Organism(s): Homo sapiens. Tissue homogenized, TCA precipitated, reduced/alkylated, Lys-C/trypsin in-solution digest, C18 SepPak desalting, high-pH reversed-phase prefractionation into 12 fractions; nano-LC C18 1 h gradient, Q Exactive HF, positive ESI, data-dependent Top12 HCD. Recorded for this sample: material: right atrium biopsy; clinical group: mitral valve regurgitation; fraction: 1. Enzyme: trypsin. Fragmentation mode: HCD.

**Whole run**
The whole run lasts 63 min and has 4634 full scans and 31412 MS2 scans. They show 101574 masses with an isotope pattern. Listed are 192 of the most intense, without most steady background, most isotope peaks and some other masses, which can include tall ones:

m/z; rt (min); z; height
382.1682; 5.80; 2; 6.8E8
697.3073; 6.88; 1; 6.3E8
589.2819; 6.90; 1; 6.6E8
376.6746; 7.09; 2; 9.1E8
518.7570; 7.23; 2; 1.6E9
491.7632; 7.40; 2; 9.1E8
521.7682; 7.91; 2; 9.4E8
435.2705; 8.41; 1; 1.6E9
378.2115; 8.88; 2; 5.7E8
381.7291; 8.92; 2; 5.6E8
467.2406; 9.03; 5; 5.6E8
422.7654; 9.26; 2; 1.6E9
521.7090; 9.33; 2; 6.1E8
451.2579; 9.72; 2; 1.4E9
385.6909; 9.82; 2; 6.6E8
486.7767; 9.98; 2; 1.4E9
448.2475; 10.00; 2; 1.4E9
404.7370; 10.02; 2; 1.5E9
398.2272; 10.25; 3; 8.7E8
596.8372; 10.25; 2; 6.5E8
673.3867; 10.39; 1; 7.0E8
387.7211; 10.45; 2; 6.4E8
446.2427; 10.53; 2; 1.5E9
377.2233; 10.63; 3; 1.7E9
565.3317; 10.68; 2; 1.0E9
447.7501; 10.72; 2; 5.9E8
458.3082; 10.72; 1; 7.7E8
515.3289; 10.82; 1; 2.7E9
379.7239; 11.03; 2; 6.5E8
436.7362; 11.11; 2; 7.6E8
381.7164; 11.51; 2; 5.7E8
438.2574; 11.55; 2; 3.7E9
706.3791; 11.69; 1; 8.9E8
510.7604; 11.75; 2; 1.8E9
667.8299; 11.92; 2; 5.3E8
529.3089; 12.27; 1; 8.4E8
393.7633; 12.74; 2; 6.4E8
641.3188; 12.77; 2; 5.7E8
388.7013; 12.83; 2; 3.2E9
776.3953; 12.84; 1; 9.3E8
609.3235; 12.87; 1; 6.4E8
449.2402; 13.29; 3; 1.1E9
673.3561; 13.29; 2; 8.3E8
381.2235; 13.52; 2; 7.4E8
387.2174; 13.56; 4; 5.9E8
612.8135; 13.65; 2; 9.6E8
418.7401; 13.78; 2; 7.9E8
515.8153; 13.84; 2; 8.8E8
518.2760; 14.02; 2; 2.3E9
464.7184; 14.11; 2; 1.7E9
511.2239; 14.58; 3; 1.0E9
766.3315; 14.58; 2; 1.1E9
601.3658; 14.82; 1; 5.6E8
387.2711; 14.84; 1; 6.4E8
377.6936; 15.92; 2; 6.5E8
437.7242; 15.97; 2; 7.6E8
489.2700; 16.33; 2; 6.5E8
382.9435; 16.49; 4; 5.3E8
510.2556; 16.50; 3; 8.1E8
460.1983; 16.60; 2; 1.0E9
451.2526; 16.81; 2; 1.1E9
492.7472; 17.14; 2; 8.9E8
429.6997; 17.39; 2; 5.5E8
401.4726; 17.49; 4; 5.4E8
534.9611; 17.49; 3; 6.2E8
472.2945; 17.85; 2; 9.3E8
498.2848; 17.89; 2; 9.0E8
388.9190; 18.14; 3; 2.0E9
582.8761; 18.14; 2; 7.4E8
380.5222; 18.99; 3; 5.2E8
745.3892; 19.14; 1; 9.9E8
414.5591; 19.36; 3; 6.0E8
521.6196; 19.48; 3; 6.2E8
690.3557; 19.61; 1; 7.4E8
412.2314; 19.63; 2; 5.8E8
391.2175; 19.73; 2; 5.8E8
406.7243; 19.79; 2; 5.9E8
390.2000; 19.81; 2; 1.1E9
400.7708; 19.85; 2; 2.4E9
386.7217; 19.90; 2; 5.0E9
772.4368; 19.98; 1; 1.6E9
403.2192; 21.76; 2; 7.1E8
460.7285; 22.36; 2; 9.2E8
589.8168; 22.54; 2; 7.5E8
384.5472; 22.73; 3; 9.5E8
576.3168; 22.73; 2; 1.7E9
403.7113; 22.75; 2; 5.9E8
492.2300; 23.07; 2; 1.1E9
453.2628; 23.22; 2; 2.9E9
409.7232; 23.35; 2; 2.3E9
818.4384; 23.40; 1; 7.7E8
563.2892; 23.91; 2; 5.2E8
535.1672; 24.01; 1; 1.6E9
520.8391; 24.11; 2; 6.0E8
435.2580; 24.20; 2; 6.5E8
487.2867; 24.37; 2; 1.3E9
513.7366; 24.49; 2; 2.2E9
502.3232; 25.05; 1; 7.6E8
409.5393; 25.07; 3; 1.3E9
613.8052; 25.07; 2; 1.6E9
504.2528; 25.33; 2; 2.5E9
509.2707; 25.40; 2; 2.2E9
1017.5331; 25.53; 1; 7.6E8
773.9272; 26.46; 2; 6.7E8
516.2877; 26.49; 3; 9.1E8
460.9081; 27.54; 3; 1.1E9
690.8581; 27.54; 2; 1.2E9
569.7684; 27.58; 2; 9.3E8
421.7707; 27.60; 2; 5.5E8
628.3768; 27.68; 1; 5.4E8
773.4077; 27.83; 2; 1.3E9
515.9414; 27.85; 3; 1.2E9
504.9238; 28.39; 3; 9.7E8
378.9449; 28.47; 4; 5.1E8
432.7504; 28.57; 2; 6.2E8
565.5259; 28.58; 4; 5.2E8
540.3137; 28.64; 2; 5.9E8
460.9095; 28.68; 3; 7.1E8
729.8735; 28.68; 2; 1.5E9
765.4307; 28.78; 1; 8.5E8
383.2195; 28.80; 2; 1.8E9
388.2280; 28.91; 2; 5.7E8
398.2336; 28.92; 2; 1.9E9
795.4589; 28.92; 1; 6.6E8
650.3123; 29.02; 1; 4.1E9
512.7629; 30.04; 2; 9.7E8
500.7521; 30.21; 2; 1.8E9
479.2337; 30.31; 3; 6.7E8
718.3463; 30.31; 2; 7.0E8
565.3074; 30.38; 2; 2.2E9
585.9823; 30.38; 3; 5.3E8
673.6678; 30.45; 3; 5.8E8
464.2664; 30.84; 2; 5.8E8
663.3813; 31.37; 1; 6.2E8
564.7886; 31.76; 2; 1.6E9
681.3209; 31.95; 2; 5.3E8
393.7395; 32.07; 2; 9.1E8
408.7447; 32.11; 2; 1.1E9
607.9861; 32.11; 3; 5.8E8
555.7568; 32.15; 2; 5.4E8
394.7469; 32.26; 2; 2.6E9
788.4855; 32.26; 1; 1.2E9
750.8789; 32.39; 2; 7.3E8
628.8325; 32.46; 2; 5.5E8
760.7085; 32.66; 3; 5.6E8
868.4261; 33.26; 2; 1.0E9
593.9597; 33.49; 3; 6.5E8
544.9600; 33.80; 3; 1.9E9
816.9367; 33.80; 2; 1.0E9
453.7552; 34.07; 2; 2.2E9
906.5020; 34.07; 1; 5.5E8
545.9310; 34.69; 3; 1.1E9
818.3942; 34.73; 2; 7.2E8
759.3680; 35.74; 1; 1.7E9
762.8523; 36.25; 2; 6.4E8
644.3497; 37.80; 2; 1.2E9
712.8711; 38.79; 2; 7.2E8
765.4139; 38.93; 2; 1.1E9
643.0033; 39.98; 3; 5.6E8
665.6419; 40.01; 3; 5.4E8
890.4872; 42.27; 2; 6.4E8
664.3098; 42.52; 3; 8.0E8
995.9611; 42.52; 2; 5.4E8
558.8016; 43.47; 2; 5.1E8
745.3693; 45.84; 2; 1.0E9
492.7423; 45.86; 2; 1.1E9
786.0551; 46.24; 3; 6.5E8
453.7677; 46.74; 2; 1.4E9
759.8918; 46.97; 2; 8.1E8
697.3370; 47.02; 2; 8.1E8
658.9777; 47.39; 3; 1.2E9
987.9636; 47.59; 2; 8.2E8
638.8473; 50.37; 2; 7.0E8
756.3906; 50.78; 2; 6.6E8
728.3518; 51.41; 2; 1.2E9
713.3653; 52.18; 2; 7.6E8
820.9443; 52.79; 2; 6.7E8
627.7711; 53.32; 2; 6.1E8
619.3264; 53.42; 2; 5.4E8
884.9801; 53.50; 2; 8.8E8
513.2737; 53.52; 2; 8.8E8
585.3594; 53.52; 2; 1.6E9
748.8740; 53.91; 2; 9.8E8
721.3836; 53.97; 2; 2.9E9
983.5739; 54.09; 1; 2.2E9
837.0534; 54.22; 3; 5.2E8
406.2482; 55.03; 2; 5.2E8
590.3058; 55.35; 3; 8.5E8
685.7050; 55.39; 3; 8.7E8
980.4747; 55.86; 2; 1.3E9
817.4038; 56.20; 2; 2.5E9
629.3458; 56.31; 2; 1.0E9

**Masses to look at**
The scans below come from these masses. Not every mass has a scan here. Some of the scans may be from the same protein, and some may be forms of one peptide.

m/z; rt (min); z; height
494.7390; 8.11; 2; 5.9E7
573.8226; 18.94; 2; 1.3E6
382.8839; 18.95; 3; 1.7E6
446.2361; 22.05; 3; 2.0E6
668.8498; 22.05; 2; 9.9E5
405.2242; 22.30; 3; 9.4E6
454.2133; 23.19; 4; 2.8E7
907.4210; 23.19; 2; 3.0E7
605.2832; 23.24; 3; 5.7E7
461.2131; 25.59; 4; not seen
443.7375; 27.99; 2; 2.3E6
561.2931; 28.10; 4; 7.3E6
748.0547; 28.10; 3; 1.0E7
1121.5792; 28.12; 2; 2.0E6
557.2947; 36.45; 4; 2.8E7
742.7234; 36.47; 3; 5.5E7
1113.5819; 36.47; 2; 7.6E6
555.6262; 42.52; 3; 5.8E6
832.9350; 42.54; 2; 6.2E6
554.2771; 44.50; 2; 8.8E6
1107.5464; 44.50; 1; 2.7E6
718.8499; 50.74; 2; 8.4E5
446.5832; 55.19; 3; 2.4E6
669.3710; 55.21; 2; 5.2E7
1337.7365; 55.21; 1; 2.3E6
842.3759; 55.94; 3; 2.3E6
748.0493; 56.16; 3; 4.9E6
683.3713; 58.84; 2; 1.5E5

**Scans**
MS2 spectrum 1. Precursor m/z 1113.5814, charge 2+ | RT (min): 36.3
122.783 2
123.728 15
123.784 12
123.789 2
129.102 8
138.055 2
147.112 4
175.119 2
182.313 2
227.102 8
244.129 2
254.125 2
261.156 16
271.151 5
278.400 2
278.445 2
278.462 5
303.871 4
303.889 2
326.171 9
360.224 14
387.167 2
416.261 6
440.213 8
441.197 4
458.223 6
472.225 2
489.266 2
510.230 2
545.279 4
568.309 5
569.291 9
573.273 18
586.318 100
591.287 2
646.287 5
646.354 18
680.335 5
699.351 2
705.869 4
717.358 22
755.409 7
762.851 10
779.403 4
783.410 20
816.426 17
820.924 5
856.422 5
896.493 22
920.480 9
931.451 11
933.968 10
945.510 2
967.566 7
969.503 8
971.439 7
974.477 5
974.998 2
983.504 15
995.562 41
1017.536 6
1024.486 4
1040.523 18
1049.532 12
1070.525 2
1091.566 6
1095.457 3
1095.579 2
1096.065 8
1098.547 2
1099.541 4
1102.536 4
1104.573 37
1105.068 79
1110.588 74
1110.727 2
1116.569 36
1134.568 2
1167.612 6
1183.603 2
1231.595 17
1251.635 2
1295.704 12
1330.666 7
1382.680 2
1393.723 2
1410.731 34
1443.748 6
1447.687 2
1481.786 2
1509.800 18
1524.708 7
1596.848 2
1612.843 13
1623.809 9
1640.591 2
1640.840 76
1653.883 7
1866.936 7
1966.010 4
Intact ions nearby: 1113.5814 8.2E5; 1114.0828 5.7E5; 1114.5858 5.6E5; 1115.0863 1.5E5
Potential peptides:
1) NRSNTPILVDGKDVMPEVNK: 0.99
Peak identities: y1-H2O at 129.102, y1 at 147.112, int(PE) at 227.102, y2-NH3 at 244.129, b2-NH3 at 254.125, y2 at 261.156, b2 at 271.151, int(PEV) at 326.171, y3 at 360.224, int(PEVN) at 440.213, b4 at 472.225, y4 at 489.266, a5 at 545.279, y5-H2O at 568.309, y5-NH3 at 569.291, b5 at 573.273, y5 at 586.318, y6-H2O at 699.351, b13(2+) at 705.869, y6 at 717.358, b14(2+) at 755.409, b7 at 783.410, y7 at 816.426, b15(2+) at 820.924, b8 at 896.493, y8 at 931.451, b17(2+) at 933.968, a9 at 967.566, y18-H2O(2+) at 969.503, b18-NH3(2+) at 974.998, b18(2+) at 983.504, b9 at 995.562, b19(2+) at 1040.523, y10-NH3 at 1099.541, parent-H2O(2+) at 1104.573, parent-NH3(2+) at 1105.068, b10 at 1110.588, y10 at 1116.569, b11 at 1167.612, y11 at 1231.595, b12 at 1295.704, y12 at 1330.666, b13 at 1410.731, y13 at 1443.748, b14 at 1509.800, a15 at 1612.843, b15-NH3 at 1623.809, b15 at 1640.840, y15 at 1653.883, b17 at 1866.936, b18 at 1966.010

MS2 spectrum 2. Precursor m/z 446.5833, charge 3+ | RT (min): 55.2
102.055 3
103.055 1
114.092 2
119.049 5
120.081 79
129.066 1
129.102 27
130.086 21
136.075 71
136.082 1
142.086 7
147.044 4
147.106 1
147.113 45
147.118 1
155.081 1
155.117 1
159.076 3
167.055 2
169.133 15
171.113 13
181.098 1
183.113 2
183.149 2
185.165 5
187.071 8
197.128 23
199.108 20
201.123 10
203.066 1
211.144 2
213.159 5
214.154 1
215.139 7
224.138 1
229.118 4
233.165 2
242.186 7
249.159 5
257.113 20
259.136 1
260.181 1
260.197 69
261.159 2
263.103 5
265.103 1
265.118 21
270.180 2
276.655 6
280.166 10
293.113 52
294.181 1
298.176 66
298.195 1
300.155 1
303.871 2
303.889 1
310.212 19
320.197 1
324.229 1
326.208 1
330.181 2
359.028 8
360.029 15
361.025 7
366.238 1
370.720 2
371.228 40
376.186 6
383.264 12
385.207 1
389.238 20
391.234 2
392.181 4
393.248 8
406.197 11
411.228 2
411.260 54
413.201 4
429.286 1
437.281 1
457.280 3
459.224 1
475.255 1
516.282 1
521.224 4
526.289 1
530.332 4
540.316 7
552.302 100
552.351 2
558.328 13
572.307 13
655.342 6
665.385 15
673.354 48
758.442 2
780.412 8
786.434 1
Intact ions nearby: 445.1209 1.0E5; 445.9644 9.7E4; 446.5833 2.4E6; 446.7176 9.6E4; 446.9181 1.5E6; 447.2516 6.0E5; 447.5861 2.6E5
Potential peptides:
1) TPVLFDIYEIK: 0.99
Peak identities: immonium E at 102.055, immonium F at 120.081, y1-H2O at 129.102, y1-NH3 at 130.086, immonium Y at 136.075, y1 at 147.113, int(PV-CO) at 169.133, a2 at 171.113, b2-H2O at 181.098, int(VL-CO) at 185.165, int(PV) at 197.128, b2 at 199.108, int(DI-CO) at 201.123, int(VL) at 213.159, int(DI) at 229.118, int(LF-CO) at 233.165, y2-H2O at 242.186, y2 at 260.197, int(LF) at 261.159, int(FD) at 263.103, int(YE-CO) at 265.118, a3 at 270.180, y4(2+) at 276.655, b3-H2O at 280.166, int(YE) at 293.113, b3 at 298.176, int(PVL) at 310.212, y3-H2O at 371.228, int(LFD) at 376.186, a4 at 383.264, y3 at 389.238, int(DIY) at 392.181, b4-H2O at 393.248, int(IYE) at 406.197, b4 at 411.260, int(PVLF) at 457.280, int(VLFD) at 475.255, int(DIYE) at 521.224, a5 at 530.332, b5-H2O at 540.316, y4 at 552.302, b5 at 558.328, int(PVLFD) at 572.307, b6-H2O at 655.342, y5 at 665.385, b6 at 673.354, a7 at 758.442, y6 at 780.412, b7 at 786.434

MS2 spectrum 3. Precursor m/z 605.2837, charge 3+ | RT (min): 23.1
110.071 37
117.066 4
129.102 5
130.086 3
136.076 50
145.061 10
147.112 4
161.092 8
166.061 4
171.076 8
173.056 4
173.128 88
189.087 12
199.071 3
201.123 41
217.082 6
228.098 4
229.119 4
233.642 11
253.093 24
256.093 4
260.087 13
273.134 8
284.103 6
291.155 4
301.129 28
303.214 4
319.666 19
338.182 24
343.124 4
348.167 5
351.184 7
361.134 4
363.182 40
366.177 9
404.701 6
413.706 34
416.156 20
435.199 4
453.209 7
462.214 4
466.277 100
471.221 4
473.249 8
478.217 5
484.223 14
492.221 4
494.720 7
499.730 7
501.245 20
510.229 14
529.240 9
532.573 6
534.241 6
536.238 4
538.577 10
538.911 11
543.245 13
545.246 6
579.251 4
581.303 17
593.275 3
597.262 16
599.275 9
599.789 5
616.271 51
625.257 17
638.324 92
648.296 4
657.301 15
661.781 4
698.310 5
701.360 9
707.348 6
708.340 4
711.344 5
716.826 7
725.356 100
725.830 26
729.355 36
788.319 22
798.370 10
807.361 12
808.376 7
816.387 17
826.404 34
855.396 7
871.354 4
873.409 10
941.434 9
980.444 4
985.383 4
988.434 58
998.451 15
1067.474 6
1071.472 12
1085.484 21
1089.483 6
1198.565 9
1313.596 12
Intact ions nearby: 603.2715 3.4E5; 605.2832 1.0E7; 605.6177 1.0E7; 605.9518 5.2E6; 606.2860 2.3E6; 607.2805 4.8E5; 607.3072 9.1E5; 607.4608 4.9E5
Potential peptides:
1) SLYHDISGDTSGDYRK: 0.99
Peak identities: immonium H at 110.071, int(SG-CO) at 117.066, y1-H2O at 129.102, y1-NH3 at 130.086, immonium Y at 136.076, int(SG) at 145.061, y1 at 147.112, int(TS-CO) at 161.092, int(TS-H2O) at 171.076, int(GD) at 173.056, a2 at 173.128, int(TS) at 189.087, int(DT-H2O) at 199.071, b2 at 201.123, int(DT) at 217.082, int(DI) at 229.119, y3(2+) at 233.642, int(HD) at 253.093, int(SGD) at 260.087, int(YH-CO) at 273.134, y4(2+) at 291.155, int(YH) at 301.129, y2 at 303.214, y5(2+) at 319.666, int(SGDT) at 361.134, y6(2+) at 363.182, int(HDI) at 366.177, y7-H2O(2+) at 404.701, y7(2+) at 413.706, int(YHD) at 416.156, int(DYR) at 435.199, int(HDIS) at 453.209, y8-H2O(2+) at 462.214, y3 at 466.277, y8(2+) at 471.221, a4 at 473.249, y13(3+) at 484.223, int(GDYR) at 492.221, b9(2+) at 494.720, y9(2+) at 499.730, b4 at 501.245, int(LYHD) at 529.240, y10-H2O(2+) at 534.241, b10-H2O(2+) at 536.238, y14(3+) at 538.577, y14(3+) M+1 at 538.911, y10(2+) at 543.245, b10(2+) at 545.246, y4 at 581.303, parent-H2O(3+) at 599.275, y11(2+) at 599.789, b5 at 616.271, y5 at 638.324, y12-H2O(2+) at 648.296, y12(2+) at 657.301, a6 at 701.360, y6-H2O at 707.348, b6-H2O at 711.344, y13-H2O(2+) at 716.826, y6 at 725.356, y13(2+) at 725.830, b6 at 729.355, b7-H2O at 798.370, y14(2+) at 807.361, b7 at 816.387, y7 at 826.404, b8-H2O at 855.396, b8 at 873.409, y8 at 941.434, y9-H2O at 980.444, b9 at 988.434, y9 at 998.451, y10-H2O at 1067.474, b10-H2O at 1071.472, y10 at 1085.484, b10 at 1089.483, y11 at 1198.565, y12 at 1313.596

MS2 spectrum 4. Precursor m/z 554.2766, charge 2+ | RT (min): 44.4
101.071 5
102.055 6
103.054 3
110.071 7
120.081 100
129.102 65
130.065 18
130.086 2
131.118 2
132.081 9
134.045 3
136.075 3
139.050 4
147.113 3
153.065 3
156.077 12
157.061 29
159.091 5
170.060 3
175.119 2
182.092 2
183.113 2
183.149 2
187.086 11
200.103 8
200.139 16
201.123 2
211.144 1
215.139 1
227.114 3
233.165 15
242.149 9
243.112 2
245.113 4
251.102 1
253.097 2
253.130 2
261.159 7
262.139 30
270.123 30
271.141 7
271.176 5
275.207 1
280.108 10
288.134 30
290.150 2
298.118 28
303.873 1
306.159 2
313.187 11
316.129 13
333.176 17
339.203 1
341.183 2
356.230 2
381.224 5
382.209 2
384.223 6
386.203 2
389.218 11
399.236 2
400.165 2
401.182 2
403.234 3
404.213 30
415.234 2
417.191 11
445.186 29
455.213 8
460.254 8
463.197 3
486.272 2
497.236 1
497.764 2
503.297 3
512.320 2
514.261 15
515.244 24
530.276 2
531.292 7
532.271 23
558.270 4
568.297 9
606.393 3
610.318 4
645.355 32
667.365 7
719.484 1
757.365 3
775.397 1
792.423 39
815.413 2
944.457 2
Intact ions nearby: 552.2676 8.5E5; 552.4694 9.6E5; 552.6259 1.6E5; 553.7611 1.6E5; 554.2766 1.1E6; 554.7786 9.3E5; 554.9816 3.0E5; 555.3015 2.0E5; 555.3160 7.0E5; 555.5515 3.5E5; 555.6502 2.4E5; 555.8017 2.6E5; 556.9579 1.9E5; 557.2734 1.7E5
Potential peptides:
1) EWFLQAAKD: 0.99
Peak identities: immonium Q at 101.071, a1 at 102.055, immonium F at 120.081, y1 at 134.045, immonium W at 159.091, int(QA) at 200.103, int(AK) at 200.139, int(FL-CO) at 233.165, int(LQ) at 242.149, y2-NH3 at 245.113, int(FL) at 261.159, y2 at 262.139, int(QAA) at 271.141, int(AAK) at 271.176, a2 at 288.134, b2-H2O at 298.118, int(LQA) at 313.187, b2 at 316.129, y3 at 333.176, int(LQAA) at 384.223, y4-H2O at 386.203, int(FLQ) at 389.218, int(QAAK) at 399.236, y4 at 404.213, b3-H2O at 445.186, int(FLQA) at 460.254, b3 at 463.197, y5-H2O at 514.261, y5-NH3 at 515.244, y5 at 532.271, b4-H2O at 558.270, y6 at 645.355, b6-H2O at 757.365, y7-NH3 at 775.397, y7 at 792.423

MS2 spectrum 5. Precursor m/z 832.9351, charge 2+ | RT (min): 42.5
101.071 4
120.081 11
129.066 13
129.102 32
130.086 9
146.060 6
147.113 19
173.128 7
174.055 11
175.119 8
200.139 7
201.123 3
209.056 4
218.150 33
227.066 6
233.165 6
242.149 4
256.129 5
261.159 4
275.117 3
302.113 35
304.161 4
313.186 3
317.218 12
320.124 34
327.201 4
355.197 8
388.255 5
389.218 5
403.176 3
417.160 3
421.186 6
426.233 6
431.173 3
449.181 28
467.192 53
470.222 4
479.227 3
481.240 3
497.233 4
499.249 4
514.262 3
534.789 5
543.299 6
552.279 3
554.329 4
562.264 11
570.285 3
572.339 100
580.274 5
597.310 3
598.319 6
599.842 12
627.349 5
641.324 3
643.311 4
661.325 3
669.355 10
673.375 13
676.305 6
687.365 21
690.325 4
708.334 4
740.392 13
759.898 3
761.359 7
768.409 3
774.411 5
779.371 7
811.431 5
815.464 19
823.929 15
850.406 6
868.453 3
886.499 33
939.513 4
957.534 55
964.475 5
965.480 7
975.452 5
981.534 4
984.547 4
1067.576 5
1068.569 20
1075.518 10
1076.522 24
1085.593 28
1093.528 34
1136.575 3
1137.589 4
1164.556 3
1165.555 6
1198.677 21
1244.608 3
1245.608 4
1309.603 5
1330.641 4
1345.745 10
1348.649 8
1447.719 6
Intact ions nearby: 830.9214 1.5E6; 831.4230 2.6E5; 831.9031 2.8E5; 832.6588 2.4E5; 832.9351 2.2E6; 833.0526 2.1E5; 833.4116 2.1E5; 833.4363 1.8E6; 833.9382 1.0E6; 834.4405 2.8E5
Potential peptides:
1) EW[+3.9949]FLQAAKDPSAVAK: 0.90
Peak identities: immonium Q at 101.071, immonium F at 120.081, y1-H2O at 129.102, y1-NH3 at 130.086, y1 at 147.113, y2-H2O at 200.139, y2-NH3 at 201.123, y2 at 218.150, int(FL-CO) at 233.165, int(LQ) at 242.149, int(PSA) at 256.129, int(FL) at 261.159, b2-H2O at 302.113, int(LQA) at 313.186, y3 at 317.218, b2 at 320.124, int(PSAV) at 355.197, y4 at 388.255, int(FLQ) at 389.218, int(PSAVA) at 426.233, b3-H2O at 449.181, b3 at 467.192, b8-NH3(2+) at 481.240, y11-NH3(2+) at 534.789, y11(2+) at 543.299, a4 at 552.279, y6-H2O at 554.329, b4-H2O at 562.264, y6 at 572.339, b4 at 580.274, y12(2+) at 599.842, y7-H2O at 669.355, y13(2+) at 673.375, y7 at 687.365, b5-H2O at 690.325, b5 at 708.334, b6-H2O at 761.359, y14(2+) at 768.409, b6 at 779.371, y8 at 815.464, parent-H2O(2+) at 823.929, b7 at 850.406, y9 at 886.499, y10 at 957.534, y11-H2O at 1067.576, y11-NH3 at 1068.569, b9-H2O at 1075.518, y11 at 1085.593, b9 at 1093.528, y12 at 1198.677, b12-H2O at 1330.641, y13 at 1345.745, b12 at 1348.649, b13 at 1447.719

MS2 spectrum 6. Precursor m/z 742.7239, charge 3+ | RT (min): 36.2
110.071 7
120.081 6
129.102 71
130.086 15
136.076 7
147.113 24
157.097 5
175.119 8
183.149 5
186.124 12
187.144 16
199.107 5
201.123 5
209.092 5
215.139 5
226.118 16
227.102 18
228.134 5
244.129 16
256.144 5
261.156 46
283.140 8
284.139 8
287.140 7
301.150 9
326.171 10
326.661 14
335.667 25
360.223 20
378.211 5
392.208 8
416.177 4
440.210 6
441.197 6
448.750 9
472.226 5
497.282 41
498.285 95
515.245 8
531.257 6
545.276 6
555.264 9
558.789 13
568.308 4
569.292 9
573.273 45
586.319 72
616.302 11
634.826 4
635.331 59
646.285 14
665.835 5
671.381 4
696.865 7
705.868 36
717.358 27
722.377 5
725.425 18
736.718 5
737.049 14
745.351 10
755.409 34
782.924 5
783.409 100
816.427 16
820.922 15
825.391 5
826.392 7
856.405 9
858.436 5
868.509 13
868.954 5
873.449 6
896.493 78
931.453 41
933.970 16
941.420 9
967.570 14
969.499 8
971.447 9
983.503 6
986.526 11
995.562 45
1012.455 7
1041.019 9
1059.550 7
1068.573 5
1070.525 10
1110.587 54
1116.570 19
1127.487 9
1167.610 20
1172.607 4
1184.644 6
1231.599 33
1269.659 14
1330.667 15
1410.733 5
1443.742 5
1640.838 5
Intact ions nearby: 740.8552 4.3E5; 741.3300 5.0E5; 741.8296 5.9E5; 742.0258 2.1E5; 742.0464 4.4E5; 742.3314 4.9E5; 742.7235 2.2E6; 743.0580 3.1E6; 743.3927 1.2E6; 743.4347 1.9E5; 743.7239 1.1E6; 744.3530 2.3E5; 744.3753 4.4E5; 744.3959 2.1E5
Same neutral mass as scan 1, at another charge and at about the same time. Shared peaks include scan 1's y5, y6, y7, y8, y10, y11, y12 and y13.
Potential peptides:
1) NRSNTPILVDGKDVMPEVNK: 0.99
Peak identities: y1-H2O at 129.102, y1-NH3 at 130.086, y1 at 147.113, int(GK) at 186.124, int(TP) at 199.107, int(PE-H2O) at 209.092, int(PE) at 227.102, y2-NH3 at 244.129, y2 at 261.156, b5(2+) at 287.140, int(DGK) at 301.150, int(PEV) at 326.171, b6-H2O(2+) at 326.661, b6(2+) at 335.667, y3 at 360.223, b7(2+) at 392.208, int(DGKD) at 416.177, int(PEVN) at 440.210, b8(2+) at 448.750, b4 at 472.226, b9(2+) at 498.285, a5 at 545.276, b5-H2O at 555.264, y10(2+) at 558.789, y5-H2O at 568.308, y5-NH3 at 569.292, b5 at 573.273, y5 at 586.319, y11(2+) at 616.302, y12(2+) at 665.835, b13-H2O(2+) at 696.865, b13(2+) at 705.868, y6 at 717.358, y13(2+) at 722.377, parent-H2O(3+) at 736.718, parent-NH3(3+) at 737.049, b14(2+) at 755.409, b7 at 783.409, y7 at 816.427, b15(2+) at 820.922, b8 at 896.493, y8 at 931.453, b17(2+) at 933.970, a9 at 967.570, y18-H2O(2+) at 969.499, b18(2+) at 983.503, b9 at 995.562, y9 at 1059.550, b10 at 1110.587, y10 at 1116.570, b11 at 1167.610, y11 at 1231.599, y12 at 1330.667, b13 at 1410.733, y13 at 1443.742, b15 at 1640.838

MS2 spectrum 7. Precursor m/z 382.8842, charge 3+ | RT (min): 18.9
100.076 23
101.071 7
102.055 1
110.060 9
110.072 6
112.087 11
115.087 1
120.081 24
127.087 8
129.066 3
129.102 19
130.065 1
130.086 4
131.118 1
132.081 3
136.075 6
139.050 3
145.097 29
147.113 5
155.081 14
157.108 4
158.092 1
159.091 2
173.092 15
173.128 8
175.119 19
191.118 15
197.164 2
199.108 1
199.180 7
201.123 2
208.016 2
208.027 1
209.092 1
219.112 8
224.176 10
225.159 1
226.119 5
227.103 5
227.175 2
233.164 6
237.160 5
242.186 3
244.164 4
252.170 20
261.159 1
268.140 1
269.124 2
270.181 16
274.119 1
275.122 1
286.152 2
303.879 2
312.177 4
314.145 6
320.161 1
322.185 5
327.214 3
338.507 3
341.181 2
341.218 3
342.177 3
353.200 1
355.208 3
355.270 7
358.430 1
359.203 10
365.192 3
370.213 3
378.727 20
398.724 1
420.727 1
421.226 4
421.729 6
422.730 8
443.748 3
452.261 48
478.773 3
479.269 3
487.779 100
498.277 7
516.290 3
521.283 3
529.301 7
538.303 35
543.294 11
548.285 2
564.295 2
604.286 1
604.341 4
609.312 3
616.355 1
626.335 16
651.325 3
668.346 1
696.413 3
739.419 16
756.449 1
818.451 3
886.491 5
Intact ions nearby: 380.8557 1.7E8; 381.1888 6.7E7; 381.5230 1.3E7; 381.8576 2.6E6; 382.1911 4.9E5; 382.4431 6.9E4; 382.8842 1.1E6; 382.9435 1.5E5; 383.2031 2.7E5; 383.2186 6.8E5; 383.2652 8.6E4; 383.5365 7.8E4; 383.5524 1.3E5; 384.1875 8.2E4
Potential peptides:
1) ATAFLQRPSR: 0.99
Peak identities: immonium Q at 101.071, immonium R-NH3 at 112.087, immonium F at 120.081, a2 at 145.097, b2-H2O at 155.081, y1-H2O at 157.108, y1-NH3 at 158.092, b2 at 173.092, y1 at 175.119, int(AF-CO) at 191.118, int(AF) at 219.112, b3-H2O at 226.119, int(FL-CO) at 233.164, int(FL) at 261.159, int(TAF) at 320.161, y5(2+) at 322.185, y3-NH3 at 342.177, y3 at 359.203, y6-NH3(2+) at 370.213, y6(2+) at 378.727, y7-NH3(2+) at 443.748, y7(2+) at 452.261, y8-H2O(2+) at 478.773, y8-NH3(2+) at 479.269, y8(2+) at 487.779, y4-NH3 at 498.277, y9-H2O(2+) at 529.301, y9(2+) at 538.303, y5-NH3 at 626.335, y6-NH3 at 739.419, y6 at 756.449, y7-NH3 at 886.491

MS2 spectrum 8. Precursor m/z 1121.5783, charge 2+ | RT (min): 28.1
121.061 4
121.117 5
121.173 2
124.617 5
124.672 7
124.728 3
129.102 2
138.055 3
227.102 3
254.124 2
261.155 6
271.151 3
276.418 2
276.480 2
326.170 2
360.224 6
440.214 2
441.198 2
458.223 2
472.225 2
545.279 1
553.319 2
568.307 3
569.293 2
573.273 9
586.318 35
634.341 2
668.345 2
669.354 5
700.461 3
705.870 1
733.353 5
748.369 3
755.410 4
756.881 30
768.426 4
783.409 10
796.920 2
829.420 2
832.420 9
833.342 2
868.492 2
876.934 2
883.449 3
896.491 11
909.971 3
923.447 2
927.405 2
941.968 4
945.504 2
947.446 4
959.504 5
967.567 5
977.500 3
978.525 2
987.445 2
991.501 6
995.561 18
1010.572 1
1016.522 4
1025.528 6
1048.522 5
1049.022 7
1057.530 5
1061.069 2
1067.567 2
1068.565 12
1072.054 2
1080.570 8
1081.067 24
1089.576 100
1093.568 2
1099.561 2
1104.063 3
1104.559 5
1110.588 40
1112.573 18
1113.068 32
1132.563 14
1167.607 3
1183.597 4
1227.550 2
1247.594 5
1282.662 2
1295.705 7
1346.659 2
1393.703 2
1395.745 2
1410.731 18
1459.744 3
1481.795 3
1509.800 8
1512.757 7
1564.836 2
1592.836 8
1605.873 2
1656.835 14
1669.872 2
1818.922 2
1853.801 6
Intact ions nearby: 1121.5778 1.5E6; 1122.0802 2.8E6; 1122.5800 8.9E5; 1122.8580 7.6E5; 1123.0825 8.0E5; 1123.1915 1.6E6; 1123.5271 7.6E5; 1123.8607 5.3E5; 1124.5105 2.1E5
Compared with scan 6, the neutral mass is about 15.99 Da heavier. Shared peaks include scan 6's b10, b11, b13, b13(2+), b14(2+), y2, y3 and y5. Moved by the same mass, divided by the ion's charge: scan 6's b15 to 1656.835, b17(2+) to 941.968, b18(2+) to 991.501, y6 to 733.353, y7 to 832.420.
Potential peptides:
1) NRSNTPILVDGKDVM[+15.9949]PEVNK: 0.99
Peak identities: y1-H2O at 129.102, int(PE) at 227.102, b2-NH3 at 254.124, y2 at 261.155, b2 at 271.151, int(PEV) at 326.170, y3 at 360.224, int(PEVN) at 440.214, b4 at 472.225, a5 at 545.279, y5-H2O at 568.307, y5-NH3 at 569.293, b5 at 573.273, y5 at 586.318, y6-CH4SO at 669.354, b13(2+) at 705.870, y6 at 733.353, b14(2+) at 755.410, y7-CH4SO at 768.426, b7 at 783.409, y7 at 832.420, y8-CH4SO at 883.449, b8 at 896.491, b17(2+) at 941.968, y8 at 947.446, a9 at 967.567, y18-H2O(2+) at 977.500, b18(2+) at 991.501, b9 at 995.561, b19(2+) at 1048.522, b19(2+) M+1 at 1049.022, y9-H2O at 1057.530, y10-CH4SO at 1068.565, parent-CH4SO(2+) at 1089.576, b10-NH3 at 1093.568, b10 at 1110.588, parent-H2O(2+) at 1112.573, parent-NH3(2+) at 1113.068, y10 at 1132.563, b11 at 1167.607, y11-CH4SO at 1183.597, y11 at 1247.594, y12-CH4SO at 1282.662, b12 at 1295.705, y12 at 1346.659, b13-NH3 at 1393.703, y13-CH4SO at 1395.745, b13 at 1410.731, y13 at 1459.744, a14 at 1481.795, b14 at 1509.800, b15-CH4SO at 1592.836, y15-CH4SO at 1605.873, b15 at 1656.835, y15 at 1669.872, b17-CH4SO at 1818.922

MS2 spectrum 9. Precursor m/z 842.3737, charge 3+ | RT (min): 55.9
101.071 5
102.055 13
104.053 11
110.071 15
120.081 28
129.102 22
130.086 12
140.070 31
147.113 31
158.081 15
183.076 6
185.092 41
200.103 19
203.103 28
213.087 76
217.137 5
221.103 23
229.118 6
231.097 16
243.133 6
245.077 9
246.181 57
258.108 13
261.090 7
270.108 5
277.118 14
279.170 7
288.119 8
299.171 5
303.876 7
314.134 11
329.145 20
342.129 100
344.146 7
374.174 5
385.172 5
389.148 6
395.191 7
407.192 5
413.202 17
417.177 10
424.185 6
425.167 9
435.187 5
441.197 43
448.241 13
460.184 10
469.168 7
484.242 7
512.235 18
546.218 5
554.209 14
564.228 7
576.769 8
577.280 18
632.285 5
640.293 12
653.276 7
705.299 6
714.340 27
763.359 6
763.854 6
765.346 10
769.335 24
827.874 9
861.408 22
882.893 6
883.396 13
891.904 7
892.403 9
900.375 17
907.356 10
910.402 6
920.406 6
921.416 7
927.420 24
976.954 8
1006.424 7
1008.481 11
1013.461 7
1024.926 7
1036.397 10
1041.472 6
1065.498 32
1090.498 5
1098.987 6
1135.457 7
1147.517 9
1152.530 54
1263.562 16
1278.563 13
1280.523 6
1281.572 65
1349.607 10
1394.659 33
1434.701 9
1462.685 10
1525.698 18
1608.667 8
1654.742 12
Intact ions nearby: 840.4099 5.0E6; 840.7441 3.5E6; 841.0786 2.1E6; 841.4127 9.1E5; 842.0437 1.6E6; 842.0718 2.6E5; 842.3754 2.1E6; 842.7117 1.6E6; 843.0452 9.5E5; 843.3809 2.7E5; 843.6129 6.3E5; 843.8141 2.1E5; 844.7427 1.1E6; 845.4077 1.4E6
Potential peptides:
1) ETPDEVAQEMIESGFFHESDVK via the M+1 peak: 0.90
Peak identities: immonium Q at 101.071, a1 at 102.055, immonium M at 104.053, immonium H at 110.071, immonium F at 120.081, y1-H2O at 129.102, y1-NH3 at 130.086, y1 at 147.113, int(AQ) at 200.103, a2 at 203.103, b2-H2O at 213.087, int(EV) at 229.118, b2 at 231.097, int(IE) at 243.133, int(DE) at 245.077, y2 at 246.181, int(QE) at 258.108, int(EM) at 261.090, int(VAQ) at 299.171, int(TPD) at 314.134, int(AQE) at 329.145, int(PDE) at 342.129, int(DEV) at 344.146, int(EMI) at 374.174, int(QEM) at 389.148, b4-H2O at 425.167, int(PDEV) at 441.197, y4 at 448.241, int(AQEM) at 460.184, int(HESD) at 469.168, int(PDEVA) at 512.235, b5-H2O at 554.209, y10(2+) at 576.769, y5 at 577.280, y11-H2O(2+) at 632.285, int(PDEVAQ) at 640.293, b6-H2O at 653.276, y6 at 714.340, y13(2+) at 763.359, y13(2+) M+1 at 763.854, y20(3+) at 765.346, y14(2+) at 827.874, y7 at 861.408, y15-H2O(2+) at 882.893, y15-NH3(2+) at 883.396, y15(2+) at 891.904, y15(2+) M+1 at 892.403, y16(2+) at 927.420, y17(2+) at 976.954, y8 at 1008.481, y18(2+) at 1041.472, y9 at 1065.498, y19(2+) at 1098.987, y20(2+) at 1147.517, y10 at 1152.530, y11-H2O at 1263.562, y11 at 1281.572, y12 at 1394.659, y13 at 1525.698, y14 at 1654.742

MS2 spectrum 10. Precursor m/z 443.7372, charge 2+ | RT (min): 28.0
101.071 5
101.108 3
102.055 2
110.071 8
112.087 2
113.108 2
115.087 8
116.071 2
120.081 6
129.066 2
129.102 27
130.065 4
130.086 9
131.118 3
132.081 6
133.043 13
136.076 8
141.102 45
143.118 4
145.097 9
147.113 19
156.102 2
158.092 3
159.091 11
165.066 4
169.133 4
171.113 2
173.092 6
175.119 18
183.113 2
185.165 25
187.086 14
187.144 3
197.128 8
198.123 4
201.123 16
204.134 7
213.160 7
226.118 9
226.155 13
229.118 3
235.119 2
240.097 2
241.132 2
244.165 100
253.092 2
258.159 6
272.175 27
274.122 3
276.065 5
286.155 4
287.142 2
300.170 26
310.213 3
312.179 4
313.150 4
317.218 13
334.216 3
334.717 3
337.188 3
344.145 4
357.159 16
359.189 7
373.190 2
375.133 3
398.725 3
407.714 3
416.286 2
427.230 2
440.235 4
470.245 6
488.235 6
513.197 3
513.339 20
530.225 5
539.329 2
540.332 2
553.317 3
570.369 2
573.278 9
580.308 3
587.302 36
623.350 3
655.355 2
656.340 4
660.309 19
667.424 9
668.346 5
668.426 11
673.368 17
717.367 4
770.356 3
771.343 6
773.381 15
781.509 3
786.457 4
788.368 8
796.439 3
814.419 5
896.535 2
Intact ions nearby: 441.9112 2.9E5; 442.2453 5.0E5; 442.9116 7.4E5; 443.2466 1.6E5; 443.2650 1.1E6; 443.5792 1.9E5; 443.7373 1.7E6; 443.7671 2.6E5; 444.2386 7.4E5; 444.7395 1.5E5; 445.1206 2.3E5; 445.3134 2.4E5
Potential peptides:
1) LWVEDPK: 0.99
Peak identities: immonium K at 101.108, immonium E at 102.055, y1-H2O at 129.102, y1-NH3 at 130.086, y1 at 147.113, immonium W at 159.091, y2-H2O at 226.155, y2 at 244.165, a2 at 272.175, b2 at 300.170, int(VED) at 344.145, y3 at 359.189, y4 at 488.235, int(WVED) at 530.225, y5 at 587.302, y6 at 773.381

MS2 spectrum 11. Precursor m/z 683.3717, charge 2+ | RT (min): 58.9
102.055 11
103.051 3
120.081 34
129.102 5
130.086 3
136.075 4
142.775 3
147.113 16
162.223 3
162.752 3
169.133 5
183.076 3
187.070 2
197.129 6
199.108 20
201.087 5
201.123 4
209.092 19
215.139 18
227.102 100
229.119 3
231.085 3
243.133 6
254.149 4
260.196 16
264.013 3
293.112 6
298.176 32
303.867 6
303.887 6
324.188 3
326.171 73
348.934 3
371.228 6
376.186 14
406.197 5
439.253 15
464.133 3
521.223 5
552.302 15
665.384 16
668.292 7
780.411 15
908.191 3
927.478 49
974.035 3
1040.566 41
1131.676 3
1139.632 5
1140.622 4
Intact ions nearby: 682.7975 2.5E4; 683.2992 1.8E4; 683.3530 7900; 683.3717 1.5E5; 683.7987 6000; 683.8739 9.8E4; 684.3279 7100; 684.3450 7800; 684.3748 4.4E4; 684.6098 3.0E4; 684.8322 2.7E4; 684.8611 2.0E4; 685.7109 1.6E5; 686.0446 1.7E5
Against scan 2, this peptide measures about 28.00 Da heavier. Shared peaks include that scan's y1, y2, y4, y5 and y6. Shifted by that mass: that scan's b2 to 227.102, b3 to 326.171, b4 to 439.253.
Potential peptides:
1) [+27.9949]-TPVLFDIYEIK: 0.85
2) T[+27.9949]PVLFDIYEIK: 0.05
Peak identities (best match): a1 at 102.055, immonium F at 120.081, y1-H2O at 129.102, y1-NH3 at 130.086, immonium Y at 136.075, y1 at 147.113, int(PV-CO) at 169.133, int(PV) at 197.129, a2 at 199.108, int(DI-CO) at 201.123, b2-H2O at 209.092, int(EI-CO) at 215.139, b2 at 227.102, int(DI) at 229.119, int(EI) at 243.133, y2 at 260.196, int(YE) at 293.112, a3 at 298.176, y5-H2O(2+) at 324.188, b3 at 326.171, y3-H2O at 371.228, int(LFD) at 376.186, int(IYE) at 406.197, b4 at 439.253, int(DIYE) at 521.223, y4 at 552.302, y5 at 665.384, y6 at 780.411, y7 at 927.478, y8 at 1040.566, y9 at 1139.632

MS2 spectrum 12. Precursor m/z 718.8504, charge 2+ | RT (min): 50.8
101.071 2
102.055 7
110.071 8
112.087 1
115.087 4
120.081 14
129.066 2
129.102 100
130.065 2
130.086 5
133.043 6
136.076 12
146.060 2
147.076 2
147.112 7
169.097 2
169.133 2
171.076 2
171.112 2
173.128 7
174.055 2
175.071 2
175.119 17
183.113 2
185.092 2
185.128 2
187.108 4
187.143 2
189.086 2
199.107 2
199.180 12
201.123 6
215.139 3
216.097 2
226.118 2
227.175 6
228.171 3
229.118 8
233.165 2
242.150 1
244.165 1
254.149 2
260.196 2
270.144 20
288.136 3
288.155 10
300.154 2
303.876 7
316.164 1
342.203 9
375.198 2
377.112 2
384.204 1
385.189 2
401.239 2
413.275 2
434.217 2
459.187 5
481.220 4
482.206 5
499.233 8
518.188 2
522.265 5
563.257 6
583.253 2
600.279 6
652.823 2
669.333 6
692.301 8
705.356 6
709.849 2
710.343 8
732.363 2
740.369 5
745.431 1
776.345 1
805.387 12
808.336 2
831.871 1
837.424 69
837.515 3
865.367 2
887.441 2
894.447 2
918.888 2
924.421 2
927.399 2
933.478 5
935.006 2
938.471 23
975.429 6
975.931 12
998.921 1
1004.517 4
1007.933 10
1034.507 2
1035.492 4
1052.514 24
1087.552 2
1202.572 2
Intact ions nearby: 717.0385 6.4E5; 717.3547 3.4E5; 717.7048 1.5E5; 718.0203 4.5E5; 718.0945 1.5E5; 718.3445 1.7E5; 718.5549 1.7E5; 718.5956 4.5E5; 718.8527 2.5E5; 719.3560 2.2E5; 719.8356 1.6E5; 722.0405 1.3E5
Potential peptides:
1) C[+39.9949]LKNTPAFFAER: 0.70
Peak identities: immonium E at 102.055, immonium R-NH3 at 112.087, immonium F at 120.081, y1 at 175.119, int(TPA) at 270.144, int(PAF) at 316.164, y3 at 375.198, b3 at 385.189, b4-H2O at 481.220, b4-NH3 at 482.206, b4 at 499.233, y4 at 522.265, b5-NH3 at 583.253, b5 at 600.279, y5 at 669.333, parent-H2O(2+) at 709.849, parent-NH3(2+) at 710.343, y6 at 740.369, y7 at 837.424, y8 at 938.471, y9-H2O at 1034.507, y9-NH3 at 1035.492, y9 at 1052.514

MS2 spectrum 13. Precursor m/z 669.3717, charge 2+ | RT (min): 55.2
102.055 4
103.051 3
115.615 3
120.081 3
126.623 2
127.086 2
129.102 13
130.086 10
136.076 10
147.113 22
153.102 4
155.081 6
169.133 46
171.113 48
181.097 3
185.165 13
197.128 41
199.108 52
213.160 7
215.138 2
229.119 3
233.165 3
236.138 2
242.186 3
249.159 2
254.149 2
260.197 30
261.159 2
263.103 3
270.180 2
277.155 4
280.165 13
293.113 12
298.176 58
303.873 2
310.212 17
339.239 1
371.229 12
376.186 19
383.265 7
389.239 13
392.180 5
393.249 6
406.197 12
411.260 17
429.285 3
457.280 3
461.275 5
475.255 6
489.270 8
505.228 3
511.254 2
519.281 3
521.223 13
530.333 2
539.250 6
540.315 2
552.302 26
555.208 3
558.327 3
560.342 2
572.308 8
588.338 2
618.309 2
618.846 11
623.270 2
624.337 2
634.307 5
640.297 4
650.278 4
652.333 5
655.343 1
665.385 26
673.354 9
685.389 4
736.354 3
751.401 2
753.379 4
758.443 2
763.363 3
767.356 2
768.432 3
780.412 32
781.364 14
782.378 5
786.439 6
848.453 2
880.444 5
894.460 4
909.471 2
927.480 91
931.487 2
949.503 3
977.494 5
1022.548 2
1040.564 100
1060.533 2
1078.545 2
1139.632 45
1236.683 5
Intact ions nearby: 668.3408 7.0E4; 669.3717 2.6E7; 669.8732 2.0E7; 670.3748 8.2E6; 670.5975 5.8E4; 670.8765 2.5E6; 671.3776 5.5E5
The same neutral mass as scan 2, in a different charge state and at about the same time. Shared peaks include that scan's b6, b7, y1, y2, y3, y4, y5 and y6.
Potential peptides:
1) TPVLFDIYEIK: 0.99
Peak identities: immonium E at 102.055, immonium F at 120.081, y1-H2O at 129.102, y1-NH3 at 130.086, immonium Y at 136.076, y1 at 147.113, int(PV-CO) at 169.133, a2 at 171.113, b2-H2O at 181.097, int(VL-CO) at 185.165, int(PV) at 197.128, b2 at 199.108, int(VL) at 213.160, int(DI) at 229.119, int(LF-CO) at 233.165, y2-H2O at 242.186, int(IY-CO) at 249.159, y2 at 260.197, int(LF) at 261.159, int(FD) at 263.103, a3 at 270.180, int(IY) at 277.155, b3-H2O at 280.165, int(YE) at 293.113, b3 at 298.176, int(PVL) at 310.212, y3-H2O at 371.229, int(LFD) at 376.186, a4 at 383.265, y3 at 389.239, int(DIY) at 392.180, b4-H2O at 393.249, int(IYE) at 406.197, b4 at 411.260, int(PVLF) at 457.280, int(VLFD) at 475.255, int(LFDI) at 489.270, int(IYEI) at 519.281, int(DIYE) at 521.223, a5 at 530.333, int(FDIY) at 539.250, b5-H2O at 540.315, y4 at 552.302, b5 at 558.327, int(PVLFD) at 572.308, y10(2+) at 618.846, b6-H2O at 655.343, y5 at 665.385, b6 at 673.354, int(PVLFDI) at 685.389, a7 at 758.443, b7-H2O at 768.432, y6 at 780.412, b7 at 786.439, y7-H2O at 909.471, y7 at 927.480, b8-H2O at 931.487, b8 at 949.503, y8-H2O at 1022.548, y8 at 1040.564, b9-H2O at 1060.533, b9 at 1078.545, y9 at 1139.632, y10 at 1236.683

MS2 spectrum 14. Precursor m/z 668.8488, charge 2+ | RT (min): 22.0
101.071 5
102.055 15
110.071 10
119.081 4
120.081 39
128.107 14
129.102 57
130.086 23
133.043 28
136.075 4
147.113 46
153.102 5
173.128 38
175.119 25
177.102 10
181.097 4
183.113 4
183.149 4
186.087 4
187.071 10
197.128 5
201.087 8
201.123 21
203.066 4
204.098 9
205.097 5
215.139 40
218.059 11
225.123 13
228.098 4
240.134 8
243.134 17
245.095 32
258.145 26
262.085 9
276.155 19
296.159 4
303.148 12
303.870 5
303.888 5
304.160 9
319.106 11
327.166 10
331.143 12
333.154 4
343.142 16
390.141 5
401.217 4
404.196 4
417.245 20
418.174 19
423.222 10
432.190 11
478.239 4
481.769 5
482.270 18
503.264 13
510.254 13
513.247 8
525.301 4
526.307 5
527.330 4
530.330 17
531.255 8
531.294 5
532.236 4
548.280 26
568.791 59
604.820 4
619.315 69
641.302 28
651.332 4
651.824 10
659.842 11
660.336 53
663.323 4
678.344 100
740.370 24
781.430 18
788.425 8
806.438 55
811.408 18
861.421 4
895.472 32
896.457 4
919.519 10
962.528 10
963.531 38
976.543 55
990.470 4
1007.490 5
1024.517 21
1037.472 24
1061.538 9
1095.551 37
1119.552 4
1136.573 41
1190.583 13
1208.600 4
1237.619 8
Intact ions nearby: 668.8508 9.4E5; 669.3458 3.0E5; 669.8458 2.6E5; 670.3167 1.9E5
Potential peptides:
1) VTC[+57.0215]GIKPASFEK: 0.99
Peak identities: immonium E at 102.055, immonium F at 120.081, y1-H2O at 129.102, y1-NH3 at 130.086, immonium C(cam) at 133.043, y1 at 147.113, a2 at 173.128, b2-H2O at 183.113, b2 at 201.123, int(C[+57.0215]G) at 218.059, y2-H2O at 258.145, int(TC[+57.0215]) at 262.085, y2 at 276.155, int(TC[+57.0215]G) at 319.106, int(C[+57.0215]GI) at 331.143, a3 at 333.154, b3-H2O at 343.142, b4 at 418.174, y3 at 423.222, int(TC[+57.0215]GI) at 432.190, a5 at 503.264, y4 at 510.254, b5-H2O at 513.247, b5 at 531.255, int(PASFE) at 532.236, y10(2+) at 568.791, y11(2+) at 619.315, parent-H2O(2+) at 659.842, parent-NH3(2+) at 660.336, y6 at 678.344, y7-H2O at 788.425, y7 at 806.438, b9-H2O at 896.457, y8 at 919.519, y9 at 976.543, b10 at 1061.538, y10-NH3 at 1119.552, y10 at 1136.573, b11 at 1190.583, y11 at 1237.619
Likely also present: ELAENNHILER [z=2] - y1 at 175.119, b2 at 243.134, y2 at 304.160, y3 at 417.245, y4 at 530.330, y6 at 781.430, y7 at 895.472, y8 at 1024.517, y9 at 1095.551

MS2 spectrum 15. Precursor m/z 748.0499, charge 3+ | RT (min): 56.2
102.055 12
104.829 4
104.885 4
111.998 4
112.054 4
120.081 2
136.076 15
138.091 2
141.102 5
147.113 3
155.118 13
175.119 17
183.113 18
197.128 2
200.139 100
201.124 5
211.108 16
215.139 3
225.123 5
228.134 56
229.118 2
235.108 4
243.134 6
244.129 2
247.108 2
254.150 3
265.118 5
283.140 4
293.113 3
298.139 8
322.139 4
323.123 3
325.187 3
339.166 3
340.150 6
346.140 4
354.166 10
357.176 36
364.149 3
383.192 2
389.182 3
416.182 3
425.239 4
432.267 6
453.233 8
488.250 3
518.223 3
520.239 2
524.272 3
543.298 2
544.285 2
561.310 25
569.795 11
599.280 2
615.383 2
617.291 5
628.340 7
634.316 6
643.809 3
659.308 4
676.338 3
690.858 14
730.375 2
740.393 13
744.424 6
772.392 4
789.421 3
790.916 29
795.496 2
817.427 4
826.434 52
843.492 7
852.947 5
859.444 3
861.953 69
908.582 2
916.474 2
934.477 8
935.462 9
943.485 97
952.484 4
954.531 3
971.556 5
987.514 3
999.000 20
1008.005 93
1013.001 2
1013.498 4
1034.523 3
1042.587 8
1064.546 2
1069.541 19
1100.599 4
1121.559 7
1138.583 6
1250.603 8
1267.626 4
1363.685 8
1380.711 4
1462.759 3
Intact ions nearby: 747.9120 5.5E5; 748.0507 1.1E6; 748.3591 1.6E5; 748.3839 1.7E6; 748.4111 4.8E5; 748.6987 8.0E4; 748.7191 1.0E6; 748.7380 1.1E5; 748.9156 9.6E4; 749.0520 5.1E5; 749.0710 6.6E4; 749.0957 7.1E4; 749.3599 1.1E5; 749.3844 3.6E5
Potential peptides:
1) NLEYAATVLESVYIDETRR: 0.99
Peak identities: immonium E at 102.055, immonium Y at 136.076, y1 at 175.119, int(TV-H2O) at 183.113, a2 at 200.139, int(TV) at 201.124, b2-NH3 at 211.108, int(LE-CO) at 215.139, int(LE-H2O) at 225.123, b2 at 228.134, int(ID) at 229.118, int(YA) at 235.108, int(LE) at 243.134, int(AAT) at 244.129, int(EY-CO) at 265.118, int(EY) at 293.113, b3-H2O at 339.166, b3-NH3 at 340.150, int(EYA-H2O) at 346.140, b3 at 357.176, int(EYA) at 364.149, y3 at 432.267, b4 at 520.239, y4-H2O at 543.298, y4-NH3 at 544.285, y4 at 561.310, y9(2+) at 569.795, y10(2+) at 634.316, y5-NH3 at 659.308, y5 at 676.338, y11(2+) at 690.858, y12(2+) at 740.393, y6-NH3 at 772.392, y6 at 789.421, y13(2+) at 790.916, y14-H2O(2+) at 817.427, y14(2+) at 826.434, y15-H2O(2+) at 852.947, y15(2+) at 861.953, y7-H2O at 934.477, y7-NH3 at 935.462, y16(2+) at 943.485, y7 at 952.484, y17-H2O(2+) at 999.000, y17(2+) at 1008.005, b18(2+) at 1034.523, y18(2+) at 1064.546, y9-NH3 at 1121.559, y9 at 1138.583, y10-NH3 at 1250.603, y10 at 1267.626, y11-NH3 at 1363.685, y11 at 1380.711, y12-NH3 at 1462.759

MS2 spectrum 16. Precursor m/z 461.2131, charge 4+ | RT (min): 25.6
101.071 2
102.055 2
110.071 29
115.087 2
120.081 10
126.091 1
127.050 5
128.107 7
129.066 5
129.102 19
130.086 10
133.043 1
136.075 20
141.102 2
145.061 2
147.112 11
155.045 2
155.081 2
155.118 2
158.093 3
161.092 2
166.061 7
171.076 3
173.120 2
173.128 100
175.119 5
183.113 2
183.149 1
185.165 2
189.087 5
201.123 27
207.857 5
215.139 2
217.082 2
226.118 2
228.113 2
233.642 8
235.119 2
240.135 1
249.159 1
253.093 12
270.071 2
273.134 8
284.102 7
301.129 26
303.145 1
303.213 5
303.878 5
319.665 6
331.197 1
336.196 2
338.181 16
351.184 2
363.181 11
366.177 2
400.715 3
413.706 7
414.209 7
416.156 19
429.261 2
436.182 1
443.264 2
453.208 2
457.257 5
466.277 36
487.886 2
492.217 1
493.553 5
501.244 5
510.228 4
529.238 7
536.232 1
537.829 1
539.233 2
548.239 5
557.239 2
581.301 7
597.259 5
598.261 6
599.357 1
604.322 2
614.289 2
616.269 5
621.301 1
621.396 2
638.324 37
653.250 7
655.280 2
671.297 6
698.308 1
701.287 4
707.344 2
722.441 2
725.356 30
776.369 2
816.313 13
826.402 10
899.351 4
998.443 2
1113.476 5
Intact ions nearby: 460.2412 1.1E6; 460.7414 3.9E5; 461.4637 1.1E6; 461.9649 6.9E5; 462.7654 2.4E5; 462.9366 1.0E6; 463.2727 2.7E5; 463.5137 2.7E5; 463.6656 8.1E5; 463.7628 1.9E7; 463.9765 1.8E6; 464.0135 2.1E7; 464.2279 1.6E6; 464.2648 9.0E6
Against scan 3, the neutral mass is about 27.99 Da heavier. The peaks in common include that scan's y4, y5, y5(2+), y6, y6(2+), y7, y7(2+) and y9. Shifted by that mass, divided by the ion's charge: scan 3's y10 to 1113.476, y10(2+) to 557.239, y12(2+) to 671.297, y13(3+) to 493.553.
Potential peptides:
1) SLYHDIS[+27.9949]GDTSGDYRK: 0.90
Peak identities: immonium H at 110.071, int(SG-H2O) at 127.050, y1-H2O at 129.102, y1-NH3 at 130.086, immonium Y at 136.075, int(SG) at 145.061, y1 at 147.112, int(TS-CO) at 161.092, int(TS-H2O) at 171.076, a2 at 173.128, b2-H2O at 183.113, int(TS) at 189.087, b2 at 201.123, int(DT) at 217.082, y3(2+) at 233.642, int(HD) at 253.093, int(YH-CO) at 273.134, int(YH) at 301.129, y2 at 303.213, y5(2+) at 319.665, y6(2+) at 363.181, int(HDI) at 366.177, y7(2+) at 413.706, y7(2+) M+1 at 414.209, int(YHD) at 416.156, y3 at 466.277, int(GDYR) at 492.217, y13(3+) at 493.553, b4 at 501.244, int(LYHD) at 529.238, y10-H2O(2+) at 548.239, y10(2+) at 557.239, y4 at 581.301, b5-H2O at 598.261, b5 at 616.269, y5-NH3 at 621.301, y5 at 638.324, y12(2+) at 671.297, y6-H2O at 707.344, y6 at 725.356, y7 at 826.402, y9 at 998.443, y10 at 1113.476

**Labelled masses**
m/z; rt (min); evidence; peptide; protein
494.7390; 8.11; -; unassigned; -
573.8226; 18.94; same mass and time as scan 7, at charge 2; ATAFLQRPSR; WNK2
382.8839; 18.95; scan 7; ATAFLQRPSR; WNK2
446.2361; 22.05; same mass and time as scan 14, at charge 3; VTC[+57.0215]GIKPASFEK; WNK2
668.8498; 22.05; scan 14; VTC[+57.0215]GIKPASFEK; WNK2
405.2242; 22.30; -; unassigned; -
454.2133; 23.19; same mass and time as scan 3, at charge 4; SLYHDISGDTSGDYRK; ANXA11
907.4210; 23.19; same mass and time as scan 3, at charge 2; SLYHDISGDTSGDYRK; ANXA11
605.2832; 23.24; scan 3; SLYHDISGDTSGDYRK; ANXA11
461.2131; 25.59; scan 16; SLYHDIS[+27.9949]GDTSGDYRK; ANXA11
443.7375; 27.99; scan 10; LWVEDPK; WNK2 (or a close relative)
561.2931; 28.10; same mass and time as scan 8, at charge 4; NRSNTPILVDGKDVM[+15.9949]PEVNK; GPI
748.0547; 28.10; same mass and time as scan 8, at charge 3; NRSNTPILVDGKDVM[+15.9949]PEVNK; GPI
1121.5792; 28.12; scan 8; NRSNTPILVDGKDVM[+15.9949]PEVNK; GPI
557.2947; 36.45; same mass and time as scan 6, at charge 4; NRSNTPILVDGKDVMPEVNK; GPI
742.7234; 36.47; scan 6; NRSNTPILVDGKDVMPEVNK; GPI
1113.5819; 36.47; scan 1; NRSNTPILVDGKDVMPEVNK; GPI
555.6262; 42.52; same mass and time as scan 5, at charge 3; EW[+3.9949]FLQAAKDPSAVAK; GPI
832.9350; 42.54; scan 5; EW[+3.9949]FLQAAKDPSAVAK; GPI
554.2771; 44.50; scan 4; EWFLQAAKD; GPI
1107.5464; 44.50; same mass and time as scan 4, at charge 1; EWFLQAAKD; GPI
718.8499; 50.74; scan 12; C[+39.9949]LKNTPAFFAER (uncertain); ANXA11, if the peptide is right
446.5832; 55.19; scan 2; TPVLFDIYEIK; ANXA11
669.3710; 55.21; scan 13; TPVLFDIYEIK; ANXA11
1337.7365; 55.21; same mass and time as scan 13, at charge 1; TPVLFDIYEIK; ANXA11
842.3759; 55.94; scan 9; ETPDEVAQEMIESGFFHESDVK via the M+1 peak; WNK2
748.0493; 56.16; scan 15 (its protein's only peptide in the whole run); NLEYAATVLESVYIDETRR; PDE1C (rests on one peptide)
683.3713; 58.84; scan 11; [+27.9949]-TPVLFDIYEIK (site uncertain); ANXA11

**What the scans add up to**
- Scans 1, 4, 5, 6 and 8: 3 peptides of Glucose-6-phosphate isomerase (GPI, P06744). These scans cover residues 105-124 and 227-241 of its 558 residues.
- Scans 2, 3, 11, 13 and 16: 2 peptides of Annexin A11 (ANXA11, P50995). These scans cover residues 272-282 and 480-495 of its 505 residues. Scan 12 may belong here too.
- Scans 7, 9, 10 and 14: 4 peptides of Serine/threonine-protein kinase WNK2 (WNK2, Q9Y3S1). These scans cover residues 409-420, 478-484, 505-526 and 1877-1886 of its 2297 residues. 1 of the peptides could also come from a close relative.